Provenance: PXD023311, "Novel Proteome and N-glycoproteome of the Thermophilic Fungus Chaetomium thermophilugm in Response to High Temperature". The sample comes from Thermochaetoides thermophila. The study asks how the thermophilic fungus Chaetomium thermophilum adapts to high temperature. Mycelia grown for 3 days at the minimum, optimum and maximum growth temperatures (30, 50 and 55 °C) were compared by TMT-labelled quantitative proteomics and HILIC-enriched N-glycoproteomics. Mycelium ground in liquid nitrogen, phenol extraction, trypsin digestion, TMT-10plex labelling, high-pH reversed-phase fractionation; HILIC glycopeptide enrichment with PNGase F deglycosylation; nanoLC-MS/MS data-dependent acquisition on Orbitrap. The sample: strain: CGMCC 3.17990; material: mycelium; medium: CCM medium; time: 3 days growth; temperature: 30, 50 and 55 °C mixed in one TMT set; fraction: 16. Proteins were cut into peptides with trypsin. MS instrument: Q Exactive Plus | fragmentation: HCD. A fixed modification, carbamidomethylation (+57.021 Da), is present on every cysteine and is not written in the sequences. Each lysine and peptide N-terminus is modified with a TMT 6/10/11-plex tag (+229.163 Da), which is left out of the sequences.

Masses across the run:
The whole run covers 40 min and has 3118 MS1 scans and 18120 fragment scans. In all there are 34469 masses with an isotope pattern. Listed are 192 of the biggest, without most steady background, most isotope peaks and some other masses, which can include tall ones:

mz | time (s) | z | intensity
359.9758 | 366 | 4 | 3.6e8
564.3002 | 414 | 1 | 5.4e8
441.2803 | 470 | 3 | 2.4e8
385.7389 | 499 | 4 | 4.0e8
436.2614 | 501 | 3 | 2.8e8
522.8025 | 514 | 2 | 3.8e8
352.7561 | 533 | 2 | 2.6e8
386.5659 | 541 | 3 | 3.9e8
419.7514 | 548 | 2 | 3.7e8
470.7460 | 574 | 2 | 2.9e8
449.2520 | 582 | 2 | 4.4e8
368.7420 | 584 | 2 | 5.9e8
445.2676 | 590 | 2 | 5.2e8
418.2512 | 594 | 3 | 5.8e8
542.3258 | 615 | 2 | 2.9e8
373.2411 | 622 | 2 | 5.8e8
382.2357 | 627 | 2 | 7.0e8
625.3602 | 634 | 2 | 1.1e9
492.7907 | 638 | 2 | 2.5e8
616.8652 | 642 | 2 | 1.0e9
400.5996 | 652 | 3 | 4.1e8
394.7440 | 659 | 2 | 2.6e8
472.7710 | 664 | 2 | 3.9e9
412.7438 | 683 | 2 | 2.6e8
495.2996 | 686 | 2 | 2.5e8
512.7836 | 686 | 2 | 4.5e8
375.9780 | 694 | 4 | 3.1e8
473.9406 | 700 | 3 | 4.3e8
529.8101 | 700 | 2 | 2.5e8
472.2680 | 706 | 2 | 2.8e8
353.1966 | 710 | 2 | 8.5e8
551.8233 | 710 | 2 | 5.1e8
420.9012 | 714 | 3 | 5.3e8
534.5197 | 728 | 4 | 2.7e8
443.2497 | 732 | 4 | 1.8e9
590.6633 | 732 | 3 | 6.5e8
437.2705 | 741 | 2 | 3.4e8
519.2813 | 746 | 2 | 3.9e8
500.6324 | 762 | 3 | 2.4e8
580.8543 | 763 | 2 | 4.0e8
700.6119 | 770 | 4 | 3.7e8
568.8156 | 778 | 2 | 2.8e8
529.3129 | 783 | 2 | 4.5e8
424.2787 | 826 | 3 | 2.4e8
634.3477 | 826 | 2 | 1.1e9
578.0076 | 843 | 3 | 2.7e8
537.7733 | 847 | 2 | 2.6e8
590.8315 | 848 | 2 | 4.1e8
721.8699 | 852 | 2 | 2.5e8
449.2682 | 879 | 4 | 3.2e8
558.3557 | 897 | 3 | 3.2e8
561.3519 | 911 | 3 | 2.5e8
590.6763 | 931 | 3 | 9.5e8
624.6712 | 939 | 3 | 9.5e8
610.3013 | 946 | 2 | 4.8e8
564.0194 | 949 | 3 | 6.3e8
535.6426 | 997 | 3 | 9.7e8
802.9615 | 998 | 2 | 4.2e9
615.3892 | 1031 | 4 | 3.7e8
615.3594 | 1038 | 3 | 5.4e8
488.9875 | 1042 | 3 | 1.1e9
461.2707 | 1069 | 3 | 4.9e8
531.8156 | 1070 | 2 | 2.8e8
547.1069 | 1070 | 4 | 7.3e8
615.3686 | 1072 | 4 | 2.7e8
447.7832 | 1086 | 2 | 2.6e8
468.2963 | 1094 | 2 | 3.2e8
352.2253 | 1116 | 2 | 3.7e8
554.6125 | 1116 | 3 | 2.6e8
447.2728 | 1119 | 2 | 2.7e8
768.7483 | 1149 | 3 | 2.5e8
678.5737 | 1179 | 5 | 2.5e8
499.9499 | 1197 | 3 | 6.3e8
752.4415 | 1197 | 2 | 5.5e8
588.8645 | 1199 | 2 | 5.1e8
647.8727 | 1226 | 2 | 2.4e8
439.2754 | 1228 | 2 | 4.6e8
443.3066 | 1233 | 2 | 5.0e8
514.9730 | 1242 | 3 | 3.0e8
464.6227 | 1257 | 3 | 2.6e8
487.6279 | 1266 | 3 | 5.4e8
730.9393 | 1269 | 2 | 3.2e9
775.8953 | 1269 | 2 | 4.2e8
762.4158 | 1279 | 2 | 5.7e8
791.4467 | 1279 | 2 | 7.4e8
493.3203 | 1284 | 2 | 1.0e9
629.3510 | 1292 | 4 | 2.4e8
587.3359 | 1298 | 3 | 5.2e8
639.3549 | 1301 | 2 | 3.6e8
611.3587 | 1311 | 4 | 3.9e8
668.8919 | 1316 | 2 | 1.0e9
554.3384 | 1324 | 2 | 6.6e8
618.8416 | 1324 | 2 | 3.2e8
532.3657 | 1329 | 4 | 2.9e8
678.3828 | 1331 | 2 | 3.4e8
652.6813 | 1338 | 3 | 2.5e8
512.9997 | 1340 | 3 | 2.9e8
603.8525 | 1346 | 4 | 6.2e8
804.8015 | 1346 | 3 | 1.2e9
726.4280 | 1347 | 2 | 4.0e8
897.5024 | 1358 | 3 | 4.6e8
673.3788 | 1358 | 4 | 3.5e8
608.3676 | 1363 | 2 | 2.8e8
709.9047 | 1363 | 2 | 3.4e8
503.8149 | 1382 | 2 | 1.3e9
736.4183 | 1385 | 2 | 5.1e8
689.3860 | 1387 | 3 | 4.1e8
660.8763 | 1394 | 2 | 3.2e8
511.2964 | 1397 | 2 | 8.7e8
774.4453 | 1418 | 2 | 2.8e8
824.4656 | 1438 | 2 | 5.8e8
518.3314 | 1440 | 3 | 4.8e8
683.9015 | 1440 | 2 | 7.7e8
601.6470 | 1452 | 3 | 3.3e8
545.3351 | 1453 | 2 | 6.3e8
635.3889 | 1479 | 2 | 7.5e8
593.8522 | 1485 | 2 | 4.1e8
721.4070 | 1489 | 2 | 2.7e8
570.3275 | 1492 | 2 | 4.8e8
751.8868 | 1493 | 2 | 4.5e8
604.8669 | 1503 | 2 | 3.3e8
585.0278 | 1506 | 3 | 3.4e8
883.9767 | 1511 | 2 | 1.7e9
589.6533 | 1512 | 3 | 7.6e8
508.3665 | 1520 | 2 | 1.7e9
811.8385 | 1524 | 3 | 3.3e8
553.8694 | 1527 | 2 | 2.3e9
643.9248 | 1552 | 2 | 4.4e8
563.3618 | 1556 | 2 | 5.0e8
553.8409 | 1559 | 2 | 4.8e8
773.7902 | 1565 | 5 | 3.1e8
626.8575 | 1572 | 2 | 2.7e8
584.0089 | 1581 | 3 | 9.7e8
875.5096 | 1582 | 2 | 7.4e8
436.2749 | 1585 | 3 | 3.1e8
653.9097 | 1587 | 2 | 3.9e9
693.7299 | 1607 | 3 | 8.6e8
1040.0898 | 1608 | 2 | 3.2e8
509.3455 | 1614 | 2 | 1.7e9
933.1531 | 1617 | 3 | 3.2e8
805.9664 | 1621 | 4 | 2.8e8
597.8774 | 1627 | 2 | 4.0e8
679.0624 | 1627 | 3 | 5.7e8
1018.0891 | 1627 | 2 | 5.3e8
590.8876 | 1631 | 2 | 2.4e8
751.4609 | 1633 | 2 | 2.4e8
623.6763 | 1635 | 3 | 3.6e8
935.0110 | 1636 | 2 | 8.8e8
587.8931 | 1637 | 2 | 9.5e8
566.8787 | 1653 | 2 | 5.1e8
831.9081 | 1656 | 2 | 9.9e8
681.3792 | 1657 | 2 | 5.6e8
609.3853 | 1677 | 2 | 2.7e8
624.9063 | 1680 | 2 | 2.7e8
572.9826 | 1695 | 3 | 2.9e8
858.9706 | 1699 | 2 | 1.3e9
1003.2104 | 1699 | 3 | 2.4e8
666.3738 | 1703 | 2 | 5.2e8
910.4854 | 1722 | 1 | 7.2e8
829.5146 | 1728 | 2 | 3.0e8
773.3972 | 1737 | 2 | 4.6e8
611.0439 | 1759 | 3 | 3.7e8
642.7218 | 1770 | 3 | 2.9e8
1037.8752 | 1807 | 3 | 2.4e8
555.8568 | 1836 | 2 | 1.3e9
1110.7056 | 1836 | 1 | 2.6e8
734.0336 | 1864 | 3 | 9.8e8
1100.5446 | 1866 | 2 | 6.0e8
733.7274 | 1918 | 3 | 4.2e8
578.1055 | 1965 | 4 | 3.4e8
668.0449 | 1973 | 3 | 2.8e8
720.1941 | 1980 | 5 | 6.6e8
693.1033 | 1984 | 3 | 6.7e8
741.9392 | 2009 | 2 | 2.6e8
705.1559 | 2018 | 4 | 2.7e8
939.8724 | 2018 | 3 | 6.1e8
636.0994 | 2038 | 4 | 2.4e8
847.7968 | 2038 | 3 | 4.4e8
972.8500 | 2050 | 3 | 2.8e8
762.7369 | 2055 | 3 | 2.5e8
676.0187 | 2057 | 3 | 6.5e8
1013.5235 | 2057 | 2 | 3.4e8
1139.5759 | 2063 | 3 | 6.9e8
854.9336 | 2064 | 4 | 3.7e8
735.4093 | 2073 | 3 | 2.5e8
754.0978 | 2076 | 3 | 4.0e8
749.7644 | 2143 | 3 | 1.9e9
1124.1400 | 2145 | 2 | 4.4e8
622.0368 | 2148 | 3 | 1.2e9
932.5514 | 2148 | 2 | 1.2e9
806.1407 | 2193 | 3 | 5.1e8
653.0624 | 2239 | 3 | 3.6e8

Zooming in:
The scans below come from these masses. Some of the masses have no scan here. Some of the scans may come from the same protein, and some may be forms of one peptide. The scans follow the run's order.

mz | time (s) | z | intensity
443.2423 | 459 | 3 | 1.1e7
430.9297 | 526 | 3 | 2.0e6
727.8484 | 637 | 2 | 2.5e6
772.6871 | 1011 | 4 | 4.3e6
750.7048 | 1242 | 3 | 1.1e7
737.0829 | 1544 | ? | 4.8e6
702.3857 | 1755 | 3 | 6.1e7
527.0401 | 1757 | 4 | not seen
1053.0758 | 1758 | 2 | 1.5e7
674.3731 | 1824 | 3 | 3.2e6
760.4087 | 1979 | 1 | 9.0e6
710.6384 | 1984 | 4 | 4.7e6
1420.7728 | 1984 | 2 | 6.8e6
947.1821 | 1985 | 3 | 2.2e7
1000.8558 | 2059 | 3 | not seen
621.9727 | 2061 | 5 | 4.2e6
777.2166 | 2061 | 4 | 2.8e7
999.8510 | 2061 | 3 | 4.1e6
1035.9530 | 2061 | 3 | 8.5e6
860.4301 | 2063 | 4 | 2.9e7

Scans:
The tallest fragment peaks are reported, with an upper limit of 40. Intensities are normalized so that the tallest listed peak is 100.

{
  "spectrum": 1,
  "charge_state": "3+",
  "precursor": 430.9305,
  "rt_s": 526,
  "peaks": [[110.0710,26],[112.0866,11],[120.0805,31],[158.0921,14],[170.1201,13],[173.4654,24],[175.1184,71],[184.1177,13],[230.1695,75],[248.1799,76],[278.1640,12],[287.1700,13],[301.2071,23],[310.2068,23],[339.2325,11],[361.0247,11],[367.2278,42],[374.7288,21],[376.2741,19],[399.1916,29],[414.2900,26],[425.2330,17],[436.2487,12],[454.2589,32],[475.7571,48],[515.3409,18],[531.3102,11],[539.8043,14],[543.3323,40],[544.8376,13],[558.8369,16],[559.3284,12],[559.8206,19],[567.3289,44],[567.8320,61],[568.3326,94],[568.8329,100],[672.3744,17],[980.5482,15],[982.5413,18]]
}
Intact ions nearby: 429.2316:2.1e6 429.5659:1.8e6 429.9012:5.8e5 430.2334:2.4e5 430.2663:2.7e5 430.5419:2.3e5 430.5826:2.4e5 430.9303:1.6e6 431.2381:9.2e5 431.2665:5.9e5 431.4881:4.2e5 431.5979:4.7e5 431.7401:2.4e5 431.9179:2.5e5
Matches: {"AIEESKR": 0.98}
Protein: Ubiquitin carboxyl-terminal hydrolase (CTHT_0056860, G0SCD8, Chaetomium thermophilum)
Ions assigned:
* 112.0866 = imm. R-17
* 158.0921 = y1-17
* 175.1184 = y1
* 230.1695 = whole tag
* 301.2071 = b1
* 310.2068 = y3^2+
* 374.7288 = y4^2+
* 414.2900 = b2
* 515.3409 = a3
* 543.3323 = b3
* 558.8369 = b6^2+
* 672.3744 = b4

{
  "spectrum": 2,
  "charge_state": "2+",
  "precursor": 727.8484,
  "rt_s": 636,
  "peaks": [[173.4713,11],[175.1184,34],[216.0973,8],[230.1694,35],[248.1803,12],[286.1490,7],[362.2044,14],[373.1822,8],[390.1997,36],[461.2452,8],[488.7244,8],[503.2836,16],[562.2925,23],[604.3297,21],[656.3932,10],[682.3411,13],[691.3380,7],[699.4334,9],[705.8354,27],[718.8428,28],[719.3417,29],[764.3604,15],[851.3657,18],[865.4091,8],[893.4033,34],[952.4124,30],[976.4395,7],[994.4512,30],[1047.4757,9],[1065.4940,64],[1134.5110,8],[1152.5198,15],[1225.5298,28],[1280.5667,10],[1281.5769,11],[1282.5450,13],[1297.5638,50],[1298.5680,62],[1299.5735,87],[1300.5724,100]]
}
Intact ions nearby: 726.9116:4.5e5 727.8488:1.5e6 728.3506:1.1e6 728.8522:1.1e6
Matches: {"CLTCETASQR": 0.99}
Protein: Ubiquitin carboxyl-terminal hydrolase (CTHT_0056860, G0SCD8, Chaetomium thermophilum)
Ions assigned:
* 175.1184 = y1
* 216.0973 = SQ internal
* 230.1694 = whole tag
* 286.1490 = y2-17
* 362.2044 = a1
* 373.1822 = y3-17
* 390.1997 = b1
* 461.2452 = y4
* 503.2836 = b2
* 562.2925 = y5
* 604.3297 = b3
* 691.3380 = y6
* 718.8428 = precursor-18^2+
* 719.3417 = precursor-17^2+
* 764.3604 = b4
* 851.3657 = y7
* 865.4091 = a5
* 893.4033 = b5
* 952.4124 = y8
* 976.4395 = b6-18
* 994.4512 = b6
* 1047.4757 = b7-18
* 1065.4940 = b7
* 1134.5110 = b8-18
* 1152.5198 = b8
* 1280.5667 = b9
* 1281.5769 = b9 13C

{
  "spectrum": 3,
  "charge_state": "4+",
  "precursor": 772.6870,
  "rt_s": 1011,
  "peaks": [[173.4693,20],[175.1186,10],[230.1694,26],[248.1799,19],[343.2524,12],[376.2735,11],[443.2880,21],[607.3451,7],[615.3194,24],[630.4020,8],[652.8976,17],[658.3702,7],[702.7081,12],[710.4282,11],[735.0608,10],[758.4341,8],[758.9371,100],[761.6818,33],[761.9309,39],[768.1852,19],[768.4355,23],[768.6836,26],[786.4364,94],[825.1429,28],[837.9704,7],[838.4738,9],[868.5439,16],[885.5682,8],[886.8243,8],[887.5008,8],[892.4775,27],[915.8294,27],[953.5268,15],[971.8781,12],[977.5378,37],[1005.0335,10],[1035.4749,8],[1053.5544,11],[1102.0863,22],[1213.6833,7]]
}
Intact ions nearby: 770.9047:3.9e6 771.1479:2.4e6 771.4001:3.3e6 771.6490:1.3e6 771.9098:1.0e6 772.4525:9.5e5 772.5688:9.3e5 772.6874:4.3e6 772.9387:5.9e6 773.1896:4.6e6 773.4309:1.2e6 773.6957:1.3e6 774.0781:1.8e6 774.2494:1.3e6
Matches: {"LSVTVRPPPQPN(+0.98)GTVTGPSKPGQTGR": 0.99}
Protein: Ubiquitin carboxyl-terminal hydrolase (CTHT_0056860, G0SCD8, Chaetomium thermophilum)
Ions assigned:
* 175.1186 = y1
* 230.1694 = whole tag
* 343.2524 = b1
* 443.2880 = b6^2+
* 607.3451 = y10^2+
* 615.3194 = y6
* 630.4020 = b4
* 652.8976 = b10^2+
* 702.7081 = y19^3+
* 735.0608 = y20^3+
* 758.9371 = b12^2+
* 768.1852 = precursor-18^4+
* 768.4355 = precursor-17^4+
* 768.6836 = precursor-17^4+ 13C
* 786.4364 = y14^2+
* 825.1429 = b20^3+
* 837.9704 = b14^2+
* 838.4738 = b14^2+ 13C
* 868.5439 = b6-17
* 885.5682 = b6
* 886.8243 = y24^3+
* 887.5008 = b15^2+
* 892.4775 = y16^2+
* 915.8294 = y25^3+
* 971.8781 = b25^3+
* 1005.0335 = y18^2+
* 1053.5544 = y19^2+
* 1102.0863 = y20^2+
* 1213.6833 = y10

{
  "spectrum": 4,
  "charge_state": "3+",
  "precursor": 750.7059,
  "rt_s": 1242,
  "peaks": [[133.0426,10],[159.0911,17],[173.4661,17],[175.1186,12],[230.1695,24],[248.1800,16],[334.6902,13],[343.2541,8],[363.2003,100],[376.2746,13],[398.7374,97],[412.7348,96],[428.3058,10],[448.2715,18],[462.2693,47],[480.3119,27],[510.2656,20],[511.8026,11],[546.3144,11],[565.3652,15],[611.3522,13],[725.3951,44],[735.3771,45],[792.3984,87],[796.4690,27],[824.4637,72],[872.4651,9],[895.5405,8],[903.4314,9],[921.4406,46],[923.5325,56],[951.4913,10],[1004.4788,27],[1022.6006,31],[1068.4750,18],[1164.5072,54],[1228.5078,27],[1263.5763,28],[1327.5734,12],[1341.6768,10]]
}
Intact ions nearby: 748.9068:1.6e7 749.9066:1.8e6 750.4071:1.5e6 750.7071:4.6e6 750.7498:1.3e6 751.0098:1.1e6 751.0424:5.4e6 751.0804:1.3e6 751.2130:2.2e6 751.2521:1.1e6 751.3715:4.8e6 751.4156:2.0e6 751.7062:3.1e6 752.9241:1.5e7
Matches: {"LHMGGVVVCM(+15.99)EGPQFSTR": 0.99}
Protein: S-methyl-5'-thioadenosine phosphorylase (CTHT_0044080, G0S904, Chaetomium thermophilum)
Ions assigned:
* 133.0426 = imm. C(cam)
* 175.1186 = y1
* 230.1695 = whole tag
* 334.6902 = b4^2+
* 343.2541 = b1
* 363.2003 = y3
* 412.7348 = b6^2+
* 462.2693 = b7^2+
* 480.3119 = b2
* 510.2656 = y4
* 511.8026 = b8^2+
* 611.3522 = b3
* 725.3951 = b5
* 735.3771 = y6
* 792.3984 = y7
* 796.4690 = a6
* 824.4637 = b6
* 895.5405 = a7
* 903.4314 = y8-18
* 921.4406 = y8
* 923.5325 = b7
* 1004.4788 = y9-64
* 1022.6006 = b8
* 1068.4750 = y9
* 1164.5072 = y10-64
* 1228.5078 = y10
* 1263.5763 = y11-64
* 1327.5734 = y11

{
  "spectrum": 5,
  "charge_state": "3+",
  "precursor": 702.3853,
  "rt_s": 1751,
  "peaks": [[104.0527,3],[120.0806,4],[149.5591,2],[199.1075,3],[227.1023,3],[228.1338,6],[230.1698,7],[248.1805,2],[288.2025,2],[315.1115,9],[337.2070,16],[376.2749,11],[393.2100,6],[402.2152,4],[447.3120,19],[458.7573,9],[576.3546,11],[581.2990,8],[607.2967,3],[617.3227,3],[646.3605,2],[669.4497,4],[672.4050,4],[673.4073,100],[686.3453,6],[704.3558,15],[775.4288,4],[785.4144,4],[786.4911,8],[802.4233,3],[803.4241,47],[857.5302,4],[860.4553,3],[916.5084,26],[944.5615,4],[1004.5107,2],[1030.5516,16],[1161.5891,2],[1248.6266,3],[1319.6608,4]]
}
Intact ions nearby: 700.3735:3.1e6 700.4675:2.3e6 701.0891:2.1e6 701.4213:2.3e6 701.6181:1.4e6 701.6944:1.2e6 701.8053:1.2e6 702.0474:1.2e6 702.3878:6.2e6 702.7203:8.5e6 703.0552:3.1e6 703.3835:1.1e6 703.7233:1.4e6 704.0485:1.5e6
Matches: {"SWGGSVINMSALPEAK": 0.99}
Protein: S-methyl-5'-thioadenosine phosphorylase (CTHT_0044080, G0S904, Chaetomium thermophilum)
Ions assigned:
* 104.0527 = imm. M
* 199.1075 = PE-28 internal
* 227.1023 = PE internal
* 228.1338 = IN internal
* 230.1698 = whole tag
* 337.2070 = y4^2+
* 376.2749 = y1
* 447.3120 = y2
* 576.3546 = y3
* 617.3227 = b4
* 673.4073 = y4
* 686.3453 = b5-18
* 704.3558 = b5
* 775.4288 = a6
* 785.4144 = b6-18
* 786.4911 = y5
* 803.4241 = b6
* 857.5302 = y6
* 916.5084 = b7
* 944.5615 = y7
* 1030.5516 = b8
* 1161.5891 = b9
* 1248.6266 = b10
* 1319.6608 = b11

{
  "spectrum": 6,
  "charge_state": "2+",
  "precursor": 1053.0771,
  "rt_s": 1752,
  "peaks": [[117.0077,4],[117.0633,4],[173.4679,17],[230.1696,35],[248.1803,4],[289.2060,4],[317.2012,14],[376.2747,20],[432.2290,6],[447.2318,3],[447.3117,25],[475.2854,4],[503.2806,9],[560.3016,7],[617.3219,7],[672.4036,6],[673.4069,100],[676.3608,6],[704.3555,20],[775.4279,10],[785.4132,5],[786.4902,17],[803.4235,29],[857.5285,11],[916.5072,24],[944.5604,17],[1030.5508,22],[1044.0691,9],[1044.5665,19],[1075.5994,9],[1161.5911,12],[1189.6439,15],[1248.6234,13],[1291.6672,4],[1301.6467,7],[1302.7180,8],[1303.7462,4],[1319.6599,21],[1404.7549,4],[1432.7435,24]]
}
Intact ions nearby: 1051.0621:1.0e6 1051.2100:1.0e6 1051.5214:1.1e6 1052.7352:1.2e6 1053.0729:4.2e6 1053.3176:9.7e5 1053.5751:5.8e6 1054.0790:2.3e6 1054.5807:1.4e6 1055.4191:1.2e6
Same neutral mass as scan 5, in a different charge state and at about the same time. Shared peaks include scan 5's b10, b11, y1, y2, y4, y5, y6 and y7.
Matches: {"SWGGSVINMSALPEAK": 0.99}
Protein: S-methyl-5'-thioadenosine phosphorylase (CTHT_0044080, G0S904, Chaetomium thermophilum)
Ions assigned:
* 230.1696 = whole tag
* 289.2060 = a1
* 317.2012 = b1
* 376.2747 = y1
* 447.3117 = y2
* 475.2854 = a2
* 503.2806 = b2
* 560.3016 = b3
* 617.3219 = b4
* 673.4069 = y4
* 676.3608 = a5
* 704.3555 = b5
* 775.4279 = a6
* 785.4132 = b6-18
* 786.4902 = y5
* 803.4235 = b6
* 857.5285 = y6
* 916.5072 = b7
* 944.5604 = y7
* 1030.5508 = b8
* 1044.0691 = precursor-18^2+
* 1044.5665 = precursor-17^2+
* 1075.5994 = y8
* 1161.5911 = b9
* 1189.6439 = y9
* 1248.6234 = b10
* 1291.6672 = a11
* 1301.6467 = b11-18
* 1302.7180 = y10
* 1319.6599 = b11
* 1404.7549 = a12
* 1432.7435 = b12

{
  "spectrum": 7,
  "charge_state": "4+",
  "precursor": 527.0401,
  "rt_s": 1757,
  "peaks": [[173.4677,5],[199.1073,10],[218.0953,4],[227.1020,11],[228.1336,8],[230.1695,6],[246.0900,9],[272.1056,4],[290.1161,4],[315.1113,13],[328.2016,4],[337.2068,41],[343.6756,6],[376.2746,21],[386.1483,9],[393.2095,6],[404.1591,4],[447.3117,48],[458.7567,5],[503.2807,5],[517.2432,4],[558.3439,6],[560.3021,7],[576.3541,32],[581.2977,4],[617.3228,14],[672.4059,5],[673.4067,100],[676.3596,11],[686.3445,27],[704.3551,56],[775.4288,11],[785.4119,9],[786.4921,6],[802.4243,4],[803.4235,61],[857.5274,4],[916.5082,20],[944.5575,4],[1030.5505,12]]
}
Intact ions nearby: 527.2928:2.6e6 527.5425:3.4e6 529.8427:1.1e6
Same neutral mass as scan 5, at another charge and at about the same time. The peaks in common include that scan's y1, y2, y3, y4, y4^2+, y5, y6 and y7.
Matches: {"SWGGSVINMSALPEAK": 0.99}
Protein: S-methyl-5'-thioadenosine phosphorylase (CTHT_0044080, G0S904, Chaetomium thermophilum)
Ions assigned:
* 199.1073 = PE-28 internal
* 218.0953 = NM-28 internal
* 227.1020 = PE internal
* 228.1336 = IN internal
* 230.1695 = whole tag
* 246.0900 = NM internal
* 272.1056 = MSA-18 internal
* 290.1161 = MSA internal
* 328.2016 = y4-18^2+
* 337.2068 = y4^2+
* 376.2746 = y1
* 404.1591 = NMSA internal
* 447.3117 = y2
* 503.2807 = b2
* 558.3439 = y3-18
* 560.3021 = b3
* 576.3541 = y3
* 617.3228 = b4
* 673.4067 = y4
* 676.3596 = a5
* 686.3445 = b5-18
* 704.3551 = b5
* 775.4288 = a6
* 785.4119 = b6-18
* 786.4921 = y5
* 803.4235 = b6
* 857.5274 = y6
* 916.5082 = b7
* 944.5575 = y7
* 1030.5505 = b8

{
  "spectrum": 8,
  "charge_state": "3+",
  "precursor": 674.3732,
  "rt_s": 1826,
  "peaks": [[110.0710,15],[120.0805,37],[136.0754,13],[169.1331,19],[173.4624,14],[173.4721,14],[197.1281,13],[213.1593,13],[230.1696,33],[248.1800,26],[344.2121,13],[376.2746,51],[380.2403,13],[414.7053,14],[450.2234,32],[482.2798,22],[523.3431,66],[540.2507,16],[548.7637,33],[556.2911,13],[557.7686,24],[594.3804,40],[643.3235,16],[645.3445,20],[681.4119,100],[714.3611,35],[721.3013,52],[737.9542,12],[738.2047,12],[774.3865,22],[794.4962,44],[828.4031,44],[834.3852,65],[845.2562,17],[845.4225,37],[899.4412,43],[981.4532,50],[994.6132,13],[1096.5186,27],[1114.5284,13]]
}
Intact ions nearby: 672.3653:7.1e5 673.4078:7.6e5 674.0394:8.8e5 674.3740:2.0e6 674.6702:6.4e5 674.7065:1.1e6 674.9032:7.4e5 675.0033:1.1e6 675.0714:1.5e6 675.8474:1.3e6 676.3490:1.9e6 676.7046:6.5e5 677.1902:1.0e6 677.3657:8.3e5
Matches: {"NPDSANAQSLLSAFK": 0.99}
Protein: NmrA-like domain-containing protein (CTHT_0019810, G0S363, Chaetomium thermophilum)
Ions assigned:
* 120.0805 = imm. F
* 230.1696 = whole tag
* 344.2121 = b1
* 376.2746 = y1
* 523.3431 = y2
* 556.2911 = b3
* 594.3804 = y3
* 643.3235 = b4
* 681.4119 = y4
* 714.3611 = b5
* 794.4962 = y5
* 828.4031 = b6
* 899.4412 = b7
* 994.6132 = y7
* 1096.5186 = b9-18
* 1114.5284 = b9

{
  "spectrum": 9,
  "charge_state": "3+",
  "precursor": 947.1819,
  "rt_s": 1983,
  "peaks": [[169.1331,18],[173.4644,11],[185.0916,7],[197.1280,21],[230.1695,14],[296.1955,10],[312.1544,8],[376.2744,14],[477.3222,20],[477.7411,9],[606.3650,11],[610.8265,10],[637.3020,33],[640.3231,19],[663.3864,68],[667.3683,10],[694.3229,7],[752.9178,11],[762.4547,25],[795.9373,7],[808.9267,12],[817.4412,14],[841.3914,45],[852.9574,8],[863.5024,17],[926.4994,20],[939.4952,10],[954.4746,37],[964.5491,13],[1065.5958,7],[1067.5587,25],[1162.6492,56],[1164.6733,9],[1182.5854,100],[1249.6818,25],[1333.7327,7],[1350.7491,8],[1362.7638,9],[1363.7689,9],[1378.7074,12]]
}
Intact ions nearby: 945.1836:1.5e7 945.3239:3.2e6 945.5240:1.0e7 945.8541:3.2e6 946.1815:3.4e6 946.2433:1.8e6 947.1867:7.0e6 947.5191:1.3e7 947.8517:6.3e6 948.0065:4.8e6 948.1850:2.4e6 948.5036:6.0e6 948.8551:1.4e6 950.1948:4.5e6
Matches: {"YEN(+0.98)GFILDPVVISPTTTVGETK": 0.95}
Protein: Inosine-5'-monophosphate dehydrogenase (CTHT_0060430, G0SF13, Chaetomium thermophilum)
Ions assigned:
* 169.1331 = PV-28 internal
* 185.0916 = SP internal
* 197.1280 = PV internal
* 230.1695 = whole tag
* 296.1955 = PVV internal
* 312.1544 = DPV internal
* 376.2744 = y1
* 477.3222 = y2
* 606.3650 = y3
* 637.3020 = b3
* 663.3864 = y4
* 694.3229 = b4
* 762.4547 = y5
* 841.3914 = b5
* 863.5024 = y6
* 954.4746 = b6
* 964.5491 = y7
* 1065.5958 = y8
* 1067.5587 = b7
* 1162.6492 = y9
* 1182.5854 = b8
* 1249.6818 = y10
* 1362.7638 = y11
* 1363.7689 = y11 13C
* 1378.7074 = b10

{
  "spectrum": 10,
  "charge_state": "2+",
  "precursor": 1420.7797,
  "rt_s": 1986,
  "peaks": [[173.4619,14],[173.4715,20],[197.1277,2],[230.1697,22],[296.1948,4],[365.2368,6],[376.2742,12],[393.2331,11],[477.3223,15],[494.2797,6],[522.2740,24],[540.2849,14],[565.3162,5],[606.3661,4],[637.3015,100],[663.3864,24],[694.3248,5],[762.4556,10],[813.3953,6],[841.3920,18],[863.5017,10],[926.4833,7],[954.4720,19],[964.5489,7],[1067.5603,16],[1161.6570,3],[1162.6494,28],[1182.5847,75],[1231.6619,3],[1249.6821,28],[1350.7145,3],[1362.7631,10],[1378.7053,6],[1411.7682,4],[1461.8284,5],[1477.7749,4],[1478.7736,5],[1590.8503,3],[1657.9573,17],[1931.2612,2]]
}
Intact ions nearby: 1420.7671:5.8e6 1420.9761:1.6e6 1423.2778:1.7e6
Matches: {"YEN(+0.98)GFILDPVVISPTTTVGETK at M+1": 0.90}
Protein: Inosine-5'-monophosphate dehydrogenase (CTHT_0060430, G0SF13, Chaetomium thermophilum)
Ions assigned:
* 197.1277 = PV internal
* 230.1697 = whole tag
* 296.1948 = PVV internal
* 365.2368 = a1
* 376.2742 = y1
* 393.2331 = b1
* 477.3223 = y2
* 494.2797 = a2
* 522.2740 = b2
* 606.3661 = y3
* 637.3015 = b3
* 663.3864 = y4
* 694.3248 = b4
* 762.4556 = y5
* 813.3953 = a5
* 841.3920 = b5
* 863.5017 = y6
* 926.4833 = a6
* 954.4720 = b6
* 964.5489 = y7
* 1067.5603 = b7
* 1162.6494 = y9
* 1182.5847 = b8
* 1231.6619 = y10-18
* 1249.6821 = y10
* 1350.7145 = a10
* 1362.7631 = y11
* 1378.7053 = b10
* 1411.7682 = precursor-17^2+
* 1461.8284 = y12
* 1477.7749 = b11
* 1478.7736 = b11 13C
* 1590.8503 = b12
* 1657.9573 = y14

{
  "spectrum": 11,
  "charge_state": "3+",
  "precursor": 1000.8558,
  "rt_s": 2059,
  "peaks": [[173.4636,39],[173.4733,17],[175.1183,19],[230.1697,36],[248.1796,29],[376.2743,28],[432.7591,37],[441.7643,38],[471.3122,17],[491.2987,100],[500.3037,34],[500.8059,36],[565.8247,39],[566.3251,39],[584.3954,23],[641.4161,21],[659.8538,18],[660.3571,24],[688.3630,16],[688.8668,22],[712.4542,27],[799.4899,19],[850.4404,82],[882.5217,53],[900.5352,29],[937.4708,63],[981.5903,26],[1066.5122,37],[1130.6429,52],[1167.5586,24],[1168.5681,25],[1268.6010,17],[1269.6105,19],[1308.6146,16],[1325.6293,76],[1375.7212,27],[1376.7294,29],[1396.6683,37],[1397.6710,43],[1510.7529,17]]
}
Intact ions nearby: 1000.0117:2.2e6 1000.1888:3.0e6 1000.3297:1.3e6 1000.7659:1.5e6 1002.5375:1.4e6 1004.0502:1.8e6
Matches: {"GLALGASTVMMGGLLAGTTESPGTSFVSR at M+3": 0.99}
Protein: Inosine-5'-monophosphate dehydrogenase (CTHT_0060430, G0SF13, Chaetomium thermophilum)
Ions assigned:
* 175.1183 = y1
* 230.1697 = whole tag
* 471.3122 = b3
* 584.3954 = b4
* 641.4161 = b5
* 712.4542 = b6
* 799.4899 = b7
* 850.4404 = y8
* 882.5217 = b8-18
* 900.5352 = b8
* 937.4708 = y9
* 981.5903 = b9-18
* 1066.5122 = y10
* 1130.6429 = b10
* 1167.5586 = y11
* 1168.5681 = y11 13C
* 1268.6010 = y12
* 1269.6105 = y12 13C
* 1308.6146 = y13-17
* 1325.6293 = y13
* 1375.7212 = b13
* 1376.7294 = b13 13C
* 1396.6683 = y14
* 1397.6710 = y14 13C

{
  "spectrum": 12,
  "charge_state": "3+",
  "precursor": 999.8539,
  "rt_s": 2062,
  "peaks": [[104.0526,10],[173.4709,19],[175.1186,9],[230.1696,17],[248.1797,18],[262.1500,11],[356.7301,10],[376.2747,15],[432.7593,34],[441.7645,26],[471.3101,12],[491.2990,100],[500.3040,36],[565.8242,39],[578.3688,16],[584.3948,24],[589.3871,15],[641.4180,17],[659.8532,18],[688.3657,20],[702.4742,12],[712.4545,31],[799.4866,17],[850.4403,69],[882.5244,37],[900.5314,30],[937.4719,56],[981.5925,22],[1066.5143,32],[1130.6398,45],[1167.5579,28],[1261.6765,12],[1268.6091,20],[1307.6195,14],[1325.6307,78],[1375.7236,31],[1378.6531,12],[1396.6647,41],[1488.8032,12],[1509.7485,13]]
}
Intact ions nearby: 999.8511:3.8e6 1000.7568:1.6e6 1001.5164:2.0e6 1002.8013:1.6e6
Matches: {"GLALGASTVMMGGLLAGTTESPGTSFVSR": 0.99}
Protein: Inosine-5'-monophosphate dehydrogenase (CTHT_0060430, G0SF13, Chaetomium thermophilum)
Ions assigned:
* 104.0526 = imm. M
* 175.1186 = y1
* 230.1696 = whole tag
* 262.1500 = y2
* 471.3101 = b3
* 584.3948 = b4
* 641.4180 = b5
* 712.4545 = b6
* 799.4866 = b7
* 850.4403 = y8
* 882.5244 = b8-18
* 900.5314 = b8
* 937.4719 = y9
* 981.5925 = b9-18
* 1066.5143 = y10
* 1130.6398 = b10
* 1167.5579 = y11
* 1261.6765 = b11
* 1268.6091 = y12
* 1307.6195 = y13-18
* 1325.6307 = y13
* 1375.7236 = b13
* 1378.6531 = y14-18
* 1396.6647 = y14
* 1488.8032 = b14
* 1509.7485 = y15

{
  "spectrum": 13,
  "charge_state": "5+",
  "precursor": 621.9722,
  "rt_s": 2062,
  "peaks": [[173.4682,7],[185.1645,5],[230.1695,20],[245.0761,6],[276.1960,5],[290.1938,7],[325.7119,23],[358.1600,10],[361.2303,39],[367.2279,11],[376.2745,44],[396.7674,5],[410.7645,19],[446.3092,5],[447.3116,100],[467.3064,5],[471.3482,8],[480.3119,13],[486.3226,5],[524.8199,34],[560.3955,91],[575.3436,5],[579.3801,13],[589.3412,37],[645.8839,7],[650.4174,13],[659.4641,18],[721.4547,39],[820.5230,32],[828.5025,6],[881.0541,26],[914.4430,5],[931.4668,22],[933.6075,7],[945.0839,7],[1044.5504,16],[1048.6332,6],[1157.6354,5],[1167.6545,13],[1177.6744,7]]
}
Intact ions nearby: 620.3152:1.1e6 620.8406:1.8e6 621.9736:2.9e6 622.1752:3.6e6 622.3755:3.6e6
Matches: {"HLVAAVLDELLKQENSDLVLAK": 0.99}
Protein: S-methyl-5'-thioadenosine phosphorylase (CTHT_0044080, G0S904, Chaetomium thermophilum)
Ions assigned:
* 230.1695 = whole tag
* 245.0761 = DE internal
* 290.1938 = b3^2+
* 325.7119 = b4^2+
* 358.1600 = LDE internal
* 361.2303 = b5^2+
* 367.2279 = b1
* 376.2745 = y1
* 410.7645 = b6^2+
* 447.3116 = y2
* 467.3064 = b7^2+
* 471.3482 = LK internal
* 480.3119 = b2
* 486.3226 = KQ internal
* 524.8199 = b8^2+
* 560.3955 = y3
* 579.3801 = b3
* 589.3412 = b9^2+
* 645.8839 = b10^2+
* 650.4174 = b4
* 659.4641 = y4
* 721.4547 = b5
* 820.5230 = b6
* 881.0541 = b12^2+
* 933.6075 = b7
* 945.0839 = b13^2+
* 1048.6332 = b8
* 1167.6545 = b17^2+
* 1177.6744 = b9

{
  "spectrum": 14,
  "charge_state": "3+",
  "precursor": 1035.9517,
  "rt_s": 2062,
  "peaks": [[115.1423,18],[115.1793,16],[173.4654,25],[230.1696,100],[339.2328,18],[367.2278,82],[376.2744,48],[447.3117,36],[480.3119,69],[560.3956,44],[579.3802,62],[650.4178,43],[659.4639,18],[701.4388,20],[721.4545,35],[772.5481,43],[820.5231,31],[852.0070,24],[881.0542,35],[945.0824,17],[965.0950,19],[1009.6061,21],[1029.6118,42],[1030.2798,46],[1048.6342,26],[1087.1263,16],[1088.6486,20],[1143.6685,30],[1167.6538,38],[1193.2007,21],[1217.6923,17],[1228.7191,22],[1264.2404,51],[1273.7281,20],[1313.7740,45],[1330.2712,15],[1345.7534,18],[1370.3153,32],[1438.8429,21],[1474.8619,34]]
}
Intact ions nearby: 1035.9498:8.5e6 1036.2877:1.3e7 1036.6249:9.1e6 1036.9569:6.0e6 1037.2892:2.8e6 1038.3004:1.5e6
Same neutral mass as scan 13, in a different charge state and at about the same time. Recurring here: scan 13's b8, b12^2+, b13^2+, b17^2+, y1, y2, y3 and y4.
Matches: {"HLVAAVLDELLKQENSDLVLAK": 0.99}
Protein: S-methyl-5'-thioadenosine phosphorylase (CTHT_0044080, G0S904, Chaetomium thermophilum)
Ions assigned:
* 230.1696 = whole tag
* 339.2328 = a1
* 367.2278 = b1
* 376.2744 = y1
* 447.3117 = y2
* 480.3119 = b2
* 560.3956 = y3
* 579.3802 = b3
* 650.4178 = b4
* 659.4639 = y4
* 721.4545 = b5
* 772.5481 = y5
* 820.5231 = b6
* 852.0070 = y11^2+
* 881.0542 = b12^2+
* 945.0824 = b13^2+
* 965.0950 = y13^2+
* 1009.6061 = b14^2+
* 1029.6118 = y14^2+
* 1030.2798 = precursor-17^3+
* 1048.6342 = b8
* 1087.1263 = y15^2+
* 1088.6486 = y8
* 1143.6685 = y16^2+
* 1167.6538 = b17^2+
* 1193.2007 = y17^2+
* 1217.6923 = y9
* 1228.7191 = y18^2+
* 1264.2404 = y19^2+
* 1273.7281 = b19^2+
* 1313.7740 = y20^2+
* 1330.2712 = b20^2+
* 1345.7534 = y10
* 1370.3153 = y21^2+

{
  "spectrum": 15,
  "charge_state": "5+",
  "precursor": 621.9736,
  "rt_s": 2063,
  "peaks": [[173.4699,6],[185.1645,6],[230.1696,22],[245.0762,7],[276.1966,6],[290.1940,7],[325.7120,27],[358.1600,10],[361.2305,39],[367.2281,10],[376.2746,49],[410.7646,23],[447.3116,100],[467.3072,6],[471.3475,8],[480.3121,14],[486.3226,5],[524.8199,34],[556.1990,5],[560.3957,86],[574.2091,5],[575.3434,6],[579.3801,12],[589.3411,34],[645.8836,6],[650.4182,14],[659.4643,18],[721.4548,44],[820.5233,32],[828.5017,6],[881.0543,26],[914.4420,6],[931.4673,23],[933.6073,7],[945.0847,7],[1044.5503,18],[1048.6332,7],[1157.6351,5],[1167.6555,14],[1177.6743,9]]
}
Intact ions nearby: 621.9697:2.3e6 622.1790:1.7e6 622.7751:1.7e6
The same neutral mass as scan 14, at another charge and at about the same time. Shared peaks include that scan's b8, b12^2+, b13^2+, b17^2+, y1, y2, y3 and y4.
Matches: {"HLVAAVLDELLKQENSDLVLAK": 0.99}
Protein: S-methyl-5'-thioadenosine phosphorylase (CTHT_0044080, G0S904, Chaetomium thermophilum)
Ions assigned:
* 230.1696 = whole tag
* 245.0762 = DE internal
* 290.1940 = b3^2+
* 325.7120 = b4^2+
* 358.1600 = LDE internal
* 361.2305 = b5^2+
* 367.2281 = b1
* 376.2746 = y1
* 410.7646 = b6^2+
* 447.3116 = y2
* 467.3072 = b7^2+
* 471.3475 = LK internal
* 480.3121 = b2
* 486.3226 = KQ internal
* 524.8199 = b8^2+
* 560.3957 = y3
* 579.3801 = b3
* 589.3411 = b9^2+
* 645.8836 = b10^2+
* 650.4182 = b4
* 659.4643 = y4
* 721.4548 = b5
* 820.5233 = b6
* 881.0543 = b12^2+
* 933.6073 = b7
* 945.0847 = b13^2+
* 1048.6332 = b8
* 1167.6555 = b17^2+
* 1177.6743 = b9

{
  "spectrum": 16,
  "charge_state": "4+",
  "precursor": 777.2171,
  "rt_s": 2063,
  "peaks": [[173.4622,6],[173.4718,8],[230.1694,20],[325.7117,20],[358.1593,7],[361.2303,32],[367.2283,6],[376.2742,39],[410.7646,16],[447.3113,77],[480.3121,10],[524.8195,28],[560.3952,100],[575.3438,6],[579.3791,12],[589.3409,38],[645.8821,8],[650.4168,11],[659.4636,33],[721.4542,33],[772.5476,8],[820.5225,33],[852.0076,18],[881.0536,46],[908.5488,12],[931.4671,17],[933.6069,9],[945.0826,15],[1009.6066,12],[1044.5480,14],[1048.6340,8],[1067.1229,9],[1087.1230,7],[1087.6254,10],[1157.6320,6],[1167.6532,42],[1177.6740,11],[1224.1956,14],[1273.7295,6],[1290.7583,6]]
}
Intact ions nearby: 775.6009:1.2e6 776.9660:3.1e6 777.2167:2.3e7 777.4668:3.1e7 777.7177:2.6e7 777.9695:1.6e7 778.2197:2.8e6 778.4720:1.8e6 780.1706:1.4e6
Same neutral mass as scan 14, at another charge and at about the same time. Recurring here: scan 14's b19^2+, y1, y2, y3, y4, y5, y11^2+ and y15^2+.
Matches: {"HLVAAVLDELLKQENSDLVLAK": 0.99}
Protein: S-methyl-5'-thioadenosine phosphorylase (CTHT_0044080, G0S904, Chaetomium thermophilum)
Ions assigned:
* 230.1694 = whole tag
* 325.7117 = b4^2+
* 358.1593 = LDE internal
* 361.2303 = b5^2+
* 367.2283 = b1
* 376.2742 = y1
* 410.7646 = b6^2+
* 447.3113 = y2
* 480.3121 = b2
* 524.8195 = b8^2+
* 560.3952 = y3
* 579.3791 = b3
* 589.3409 = b9^2+
* 645.8821 = b10^2+
* 650.4168 = b4
* 659.4636 = y4
* 721.4542 = b5
* 772.5476 = y5
* 820.5225 = b6
* 852.0076 = y11^2+
* 881.0536 = b12^2+
* 908.5488 = y12^2+
* 933.6069 = b7
* 945.0826 = b13^2+
* 1009.6066 = b14^2+
* 1048.6340 = b8
* 1087.1230 = y15^2+
* 1087.6254 = y15^2+ 13C
* 1167.6532 = b17^2+
* 1177.6740 = b9
* 1224.1956 = b18^2+
* 1273.7295 = b19^2+
* 1290.7583 = b10

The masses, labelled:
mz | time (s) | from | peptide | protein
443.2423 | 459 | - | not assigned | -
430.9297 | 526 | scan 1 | AIEESKR | Ubiquitin carboxyl-terminal hydrolase (G0SCD8)
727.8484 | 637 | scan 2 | CLTCETASQR | Ubiquitin carboxyl-terminal hydrolase (G0SCD8)
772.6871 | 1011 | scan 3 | LSVTVRPPPQPN(+0.98)GTVTGPSKPGQTGR | Ubiquitin carboxyl-terminal hydrolase (G0SCD8)
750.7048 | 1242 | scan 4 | LHMGGVVVCM(+15.99)EGPQFSTR | S-methyl-5'-thioadenosine phosphorylase (G0S904)
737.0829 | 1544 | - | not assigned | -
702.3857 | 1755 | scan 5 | SWGGSVINMSALPEAK | S-methyl-5'-thioadenosine phosphorylase (G0S904)
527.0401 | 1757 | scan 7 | SWGGSVINMSALPEAK | S-methyl-5'-thioadenosine phosphorylase (G0S904)
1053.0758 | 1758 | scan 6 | SWGGSVINMSALPEAK | S-methyl-5'-thioadenosine phosphorylase (G0S904)
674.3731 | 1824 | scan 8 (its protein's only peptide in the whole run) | NPDSANAQSLLSAFK | NmrA-like domain-containing protein (G0S363) (rests on one peptide)
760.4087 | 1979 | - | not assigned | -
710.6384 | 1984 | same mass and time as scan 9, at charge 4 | YEN(+0.98)GFILDPVVISPTTTVGETK | Inosine-5'-monophosphate dehydrogenase (G0SF13)
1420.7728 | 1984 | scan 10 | YEN(+0.98)GFILDPVVISPTTTVGETK at M+1 | Inosine-5'-monophosphate dehydrogenase (G0SF13)
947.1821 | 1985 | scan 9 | YEN(+0.98)GFILDPVVISPTTTVGETK | Inosine-5'-monophosphate dehydrogenase (G0SF13)
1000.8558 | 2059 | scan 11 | GLALGASTVMMGGLLAGTTESPGTSFVSR at M+3 | Inosine-5'-monophosphate dehydrogenase (G0SF13)
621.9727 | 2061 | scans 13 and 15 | HLVAAVLDELLKQENSDLVLAK | S-methyl-5'-thioadenosine phosphorylase (G0S904)
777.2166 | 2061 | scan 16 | HLVAAVLDELLKQENSDLVLAK | S-methyl-5'-thioadenosine phosphorylase (G0S904)
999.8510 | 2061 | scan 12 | GLALGASTVMMGGLLAGTTESPGTSFVSR | Inosine-5'-monophosphate dehydrogenase (G0SF13)
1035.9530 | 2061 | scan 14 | HLVAAVLDELLKQENSDLVLAK | S-methyl-5'-thioadenosine phosphorylase (G0S904)
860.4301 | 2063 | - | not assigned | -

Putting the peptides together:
- Scans 1, 2 and 3: 3 peptides of Ubiquitin carboxyl-terminal hydrolase (CTHT_0056860, G0SCD8, Chaetomium thermophilum). These scans cover residues 104-129, 291-300 and 648-654 of its 926 residues.
- Scans 4, 5, 6, 7, 13, 14, 15 and 16: 3 peptides of S-methyl-5'-thioadenosine phosphorylase (CTHT_0044080, G0S904, Chaetomium thermophilum). These scans cover residues 165-182, 190-205 and 250-271 of its 308 residues.
- Scans 9, 10, 11 and 12: 2 peptides of Inosine-5'-monophosphate dehydrogenase (CTHT_0060430, G0SF13, Chaetomium thermophilum). These scans cover residues 129-150 and 392-420 of its 543 residues.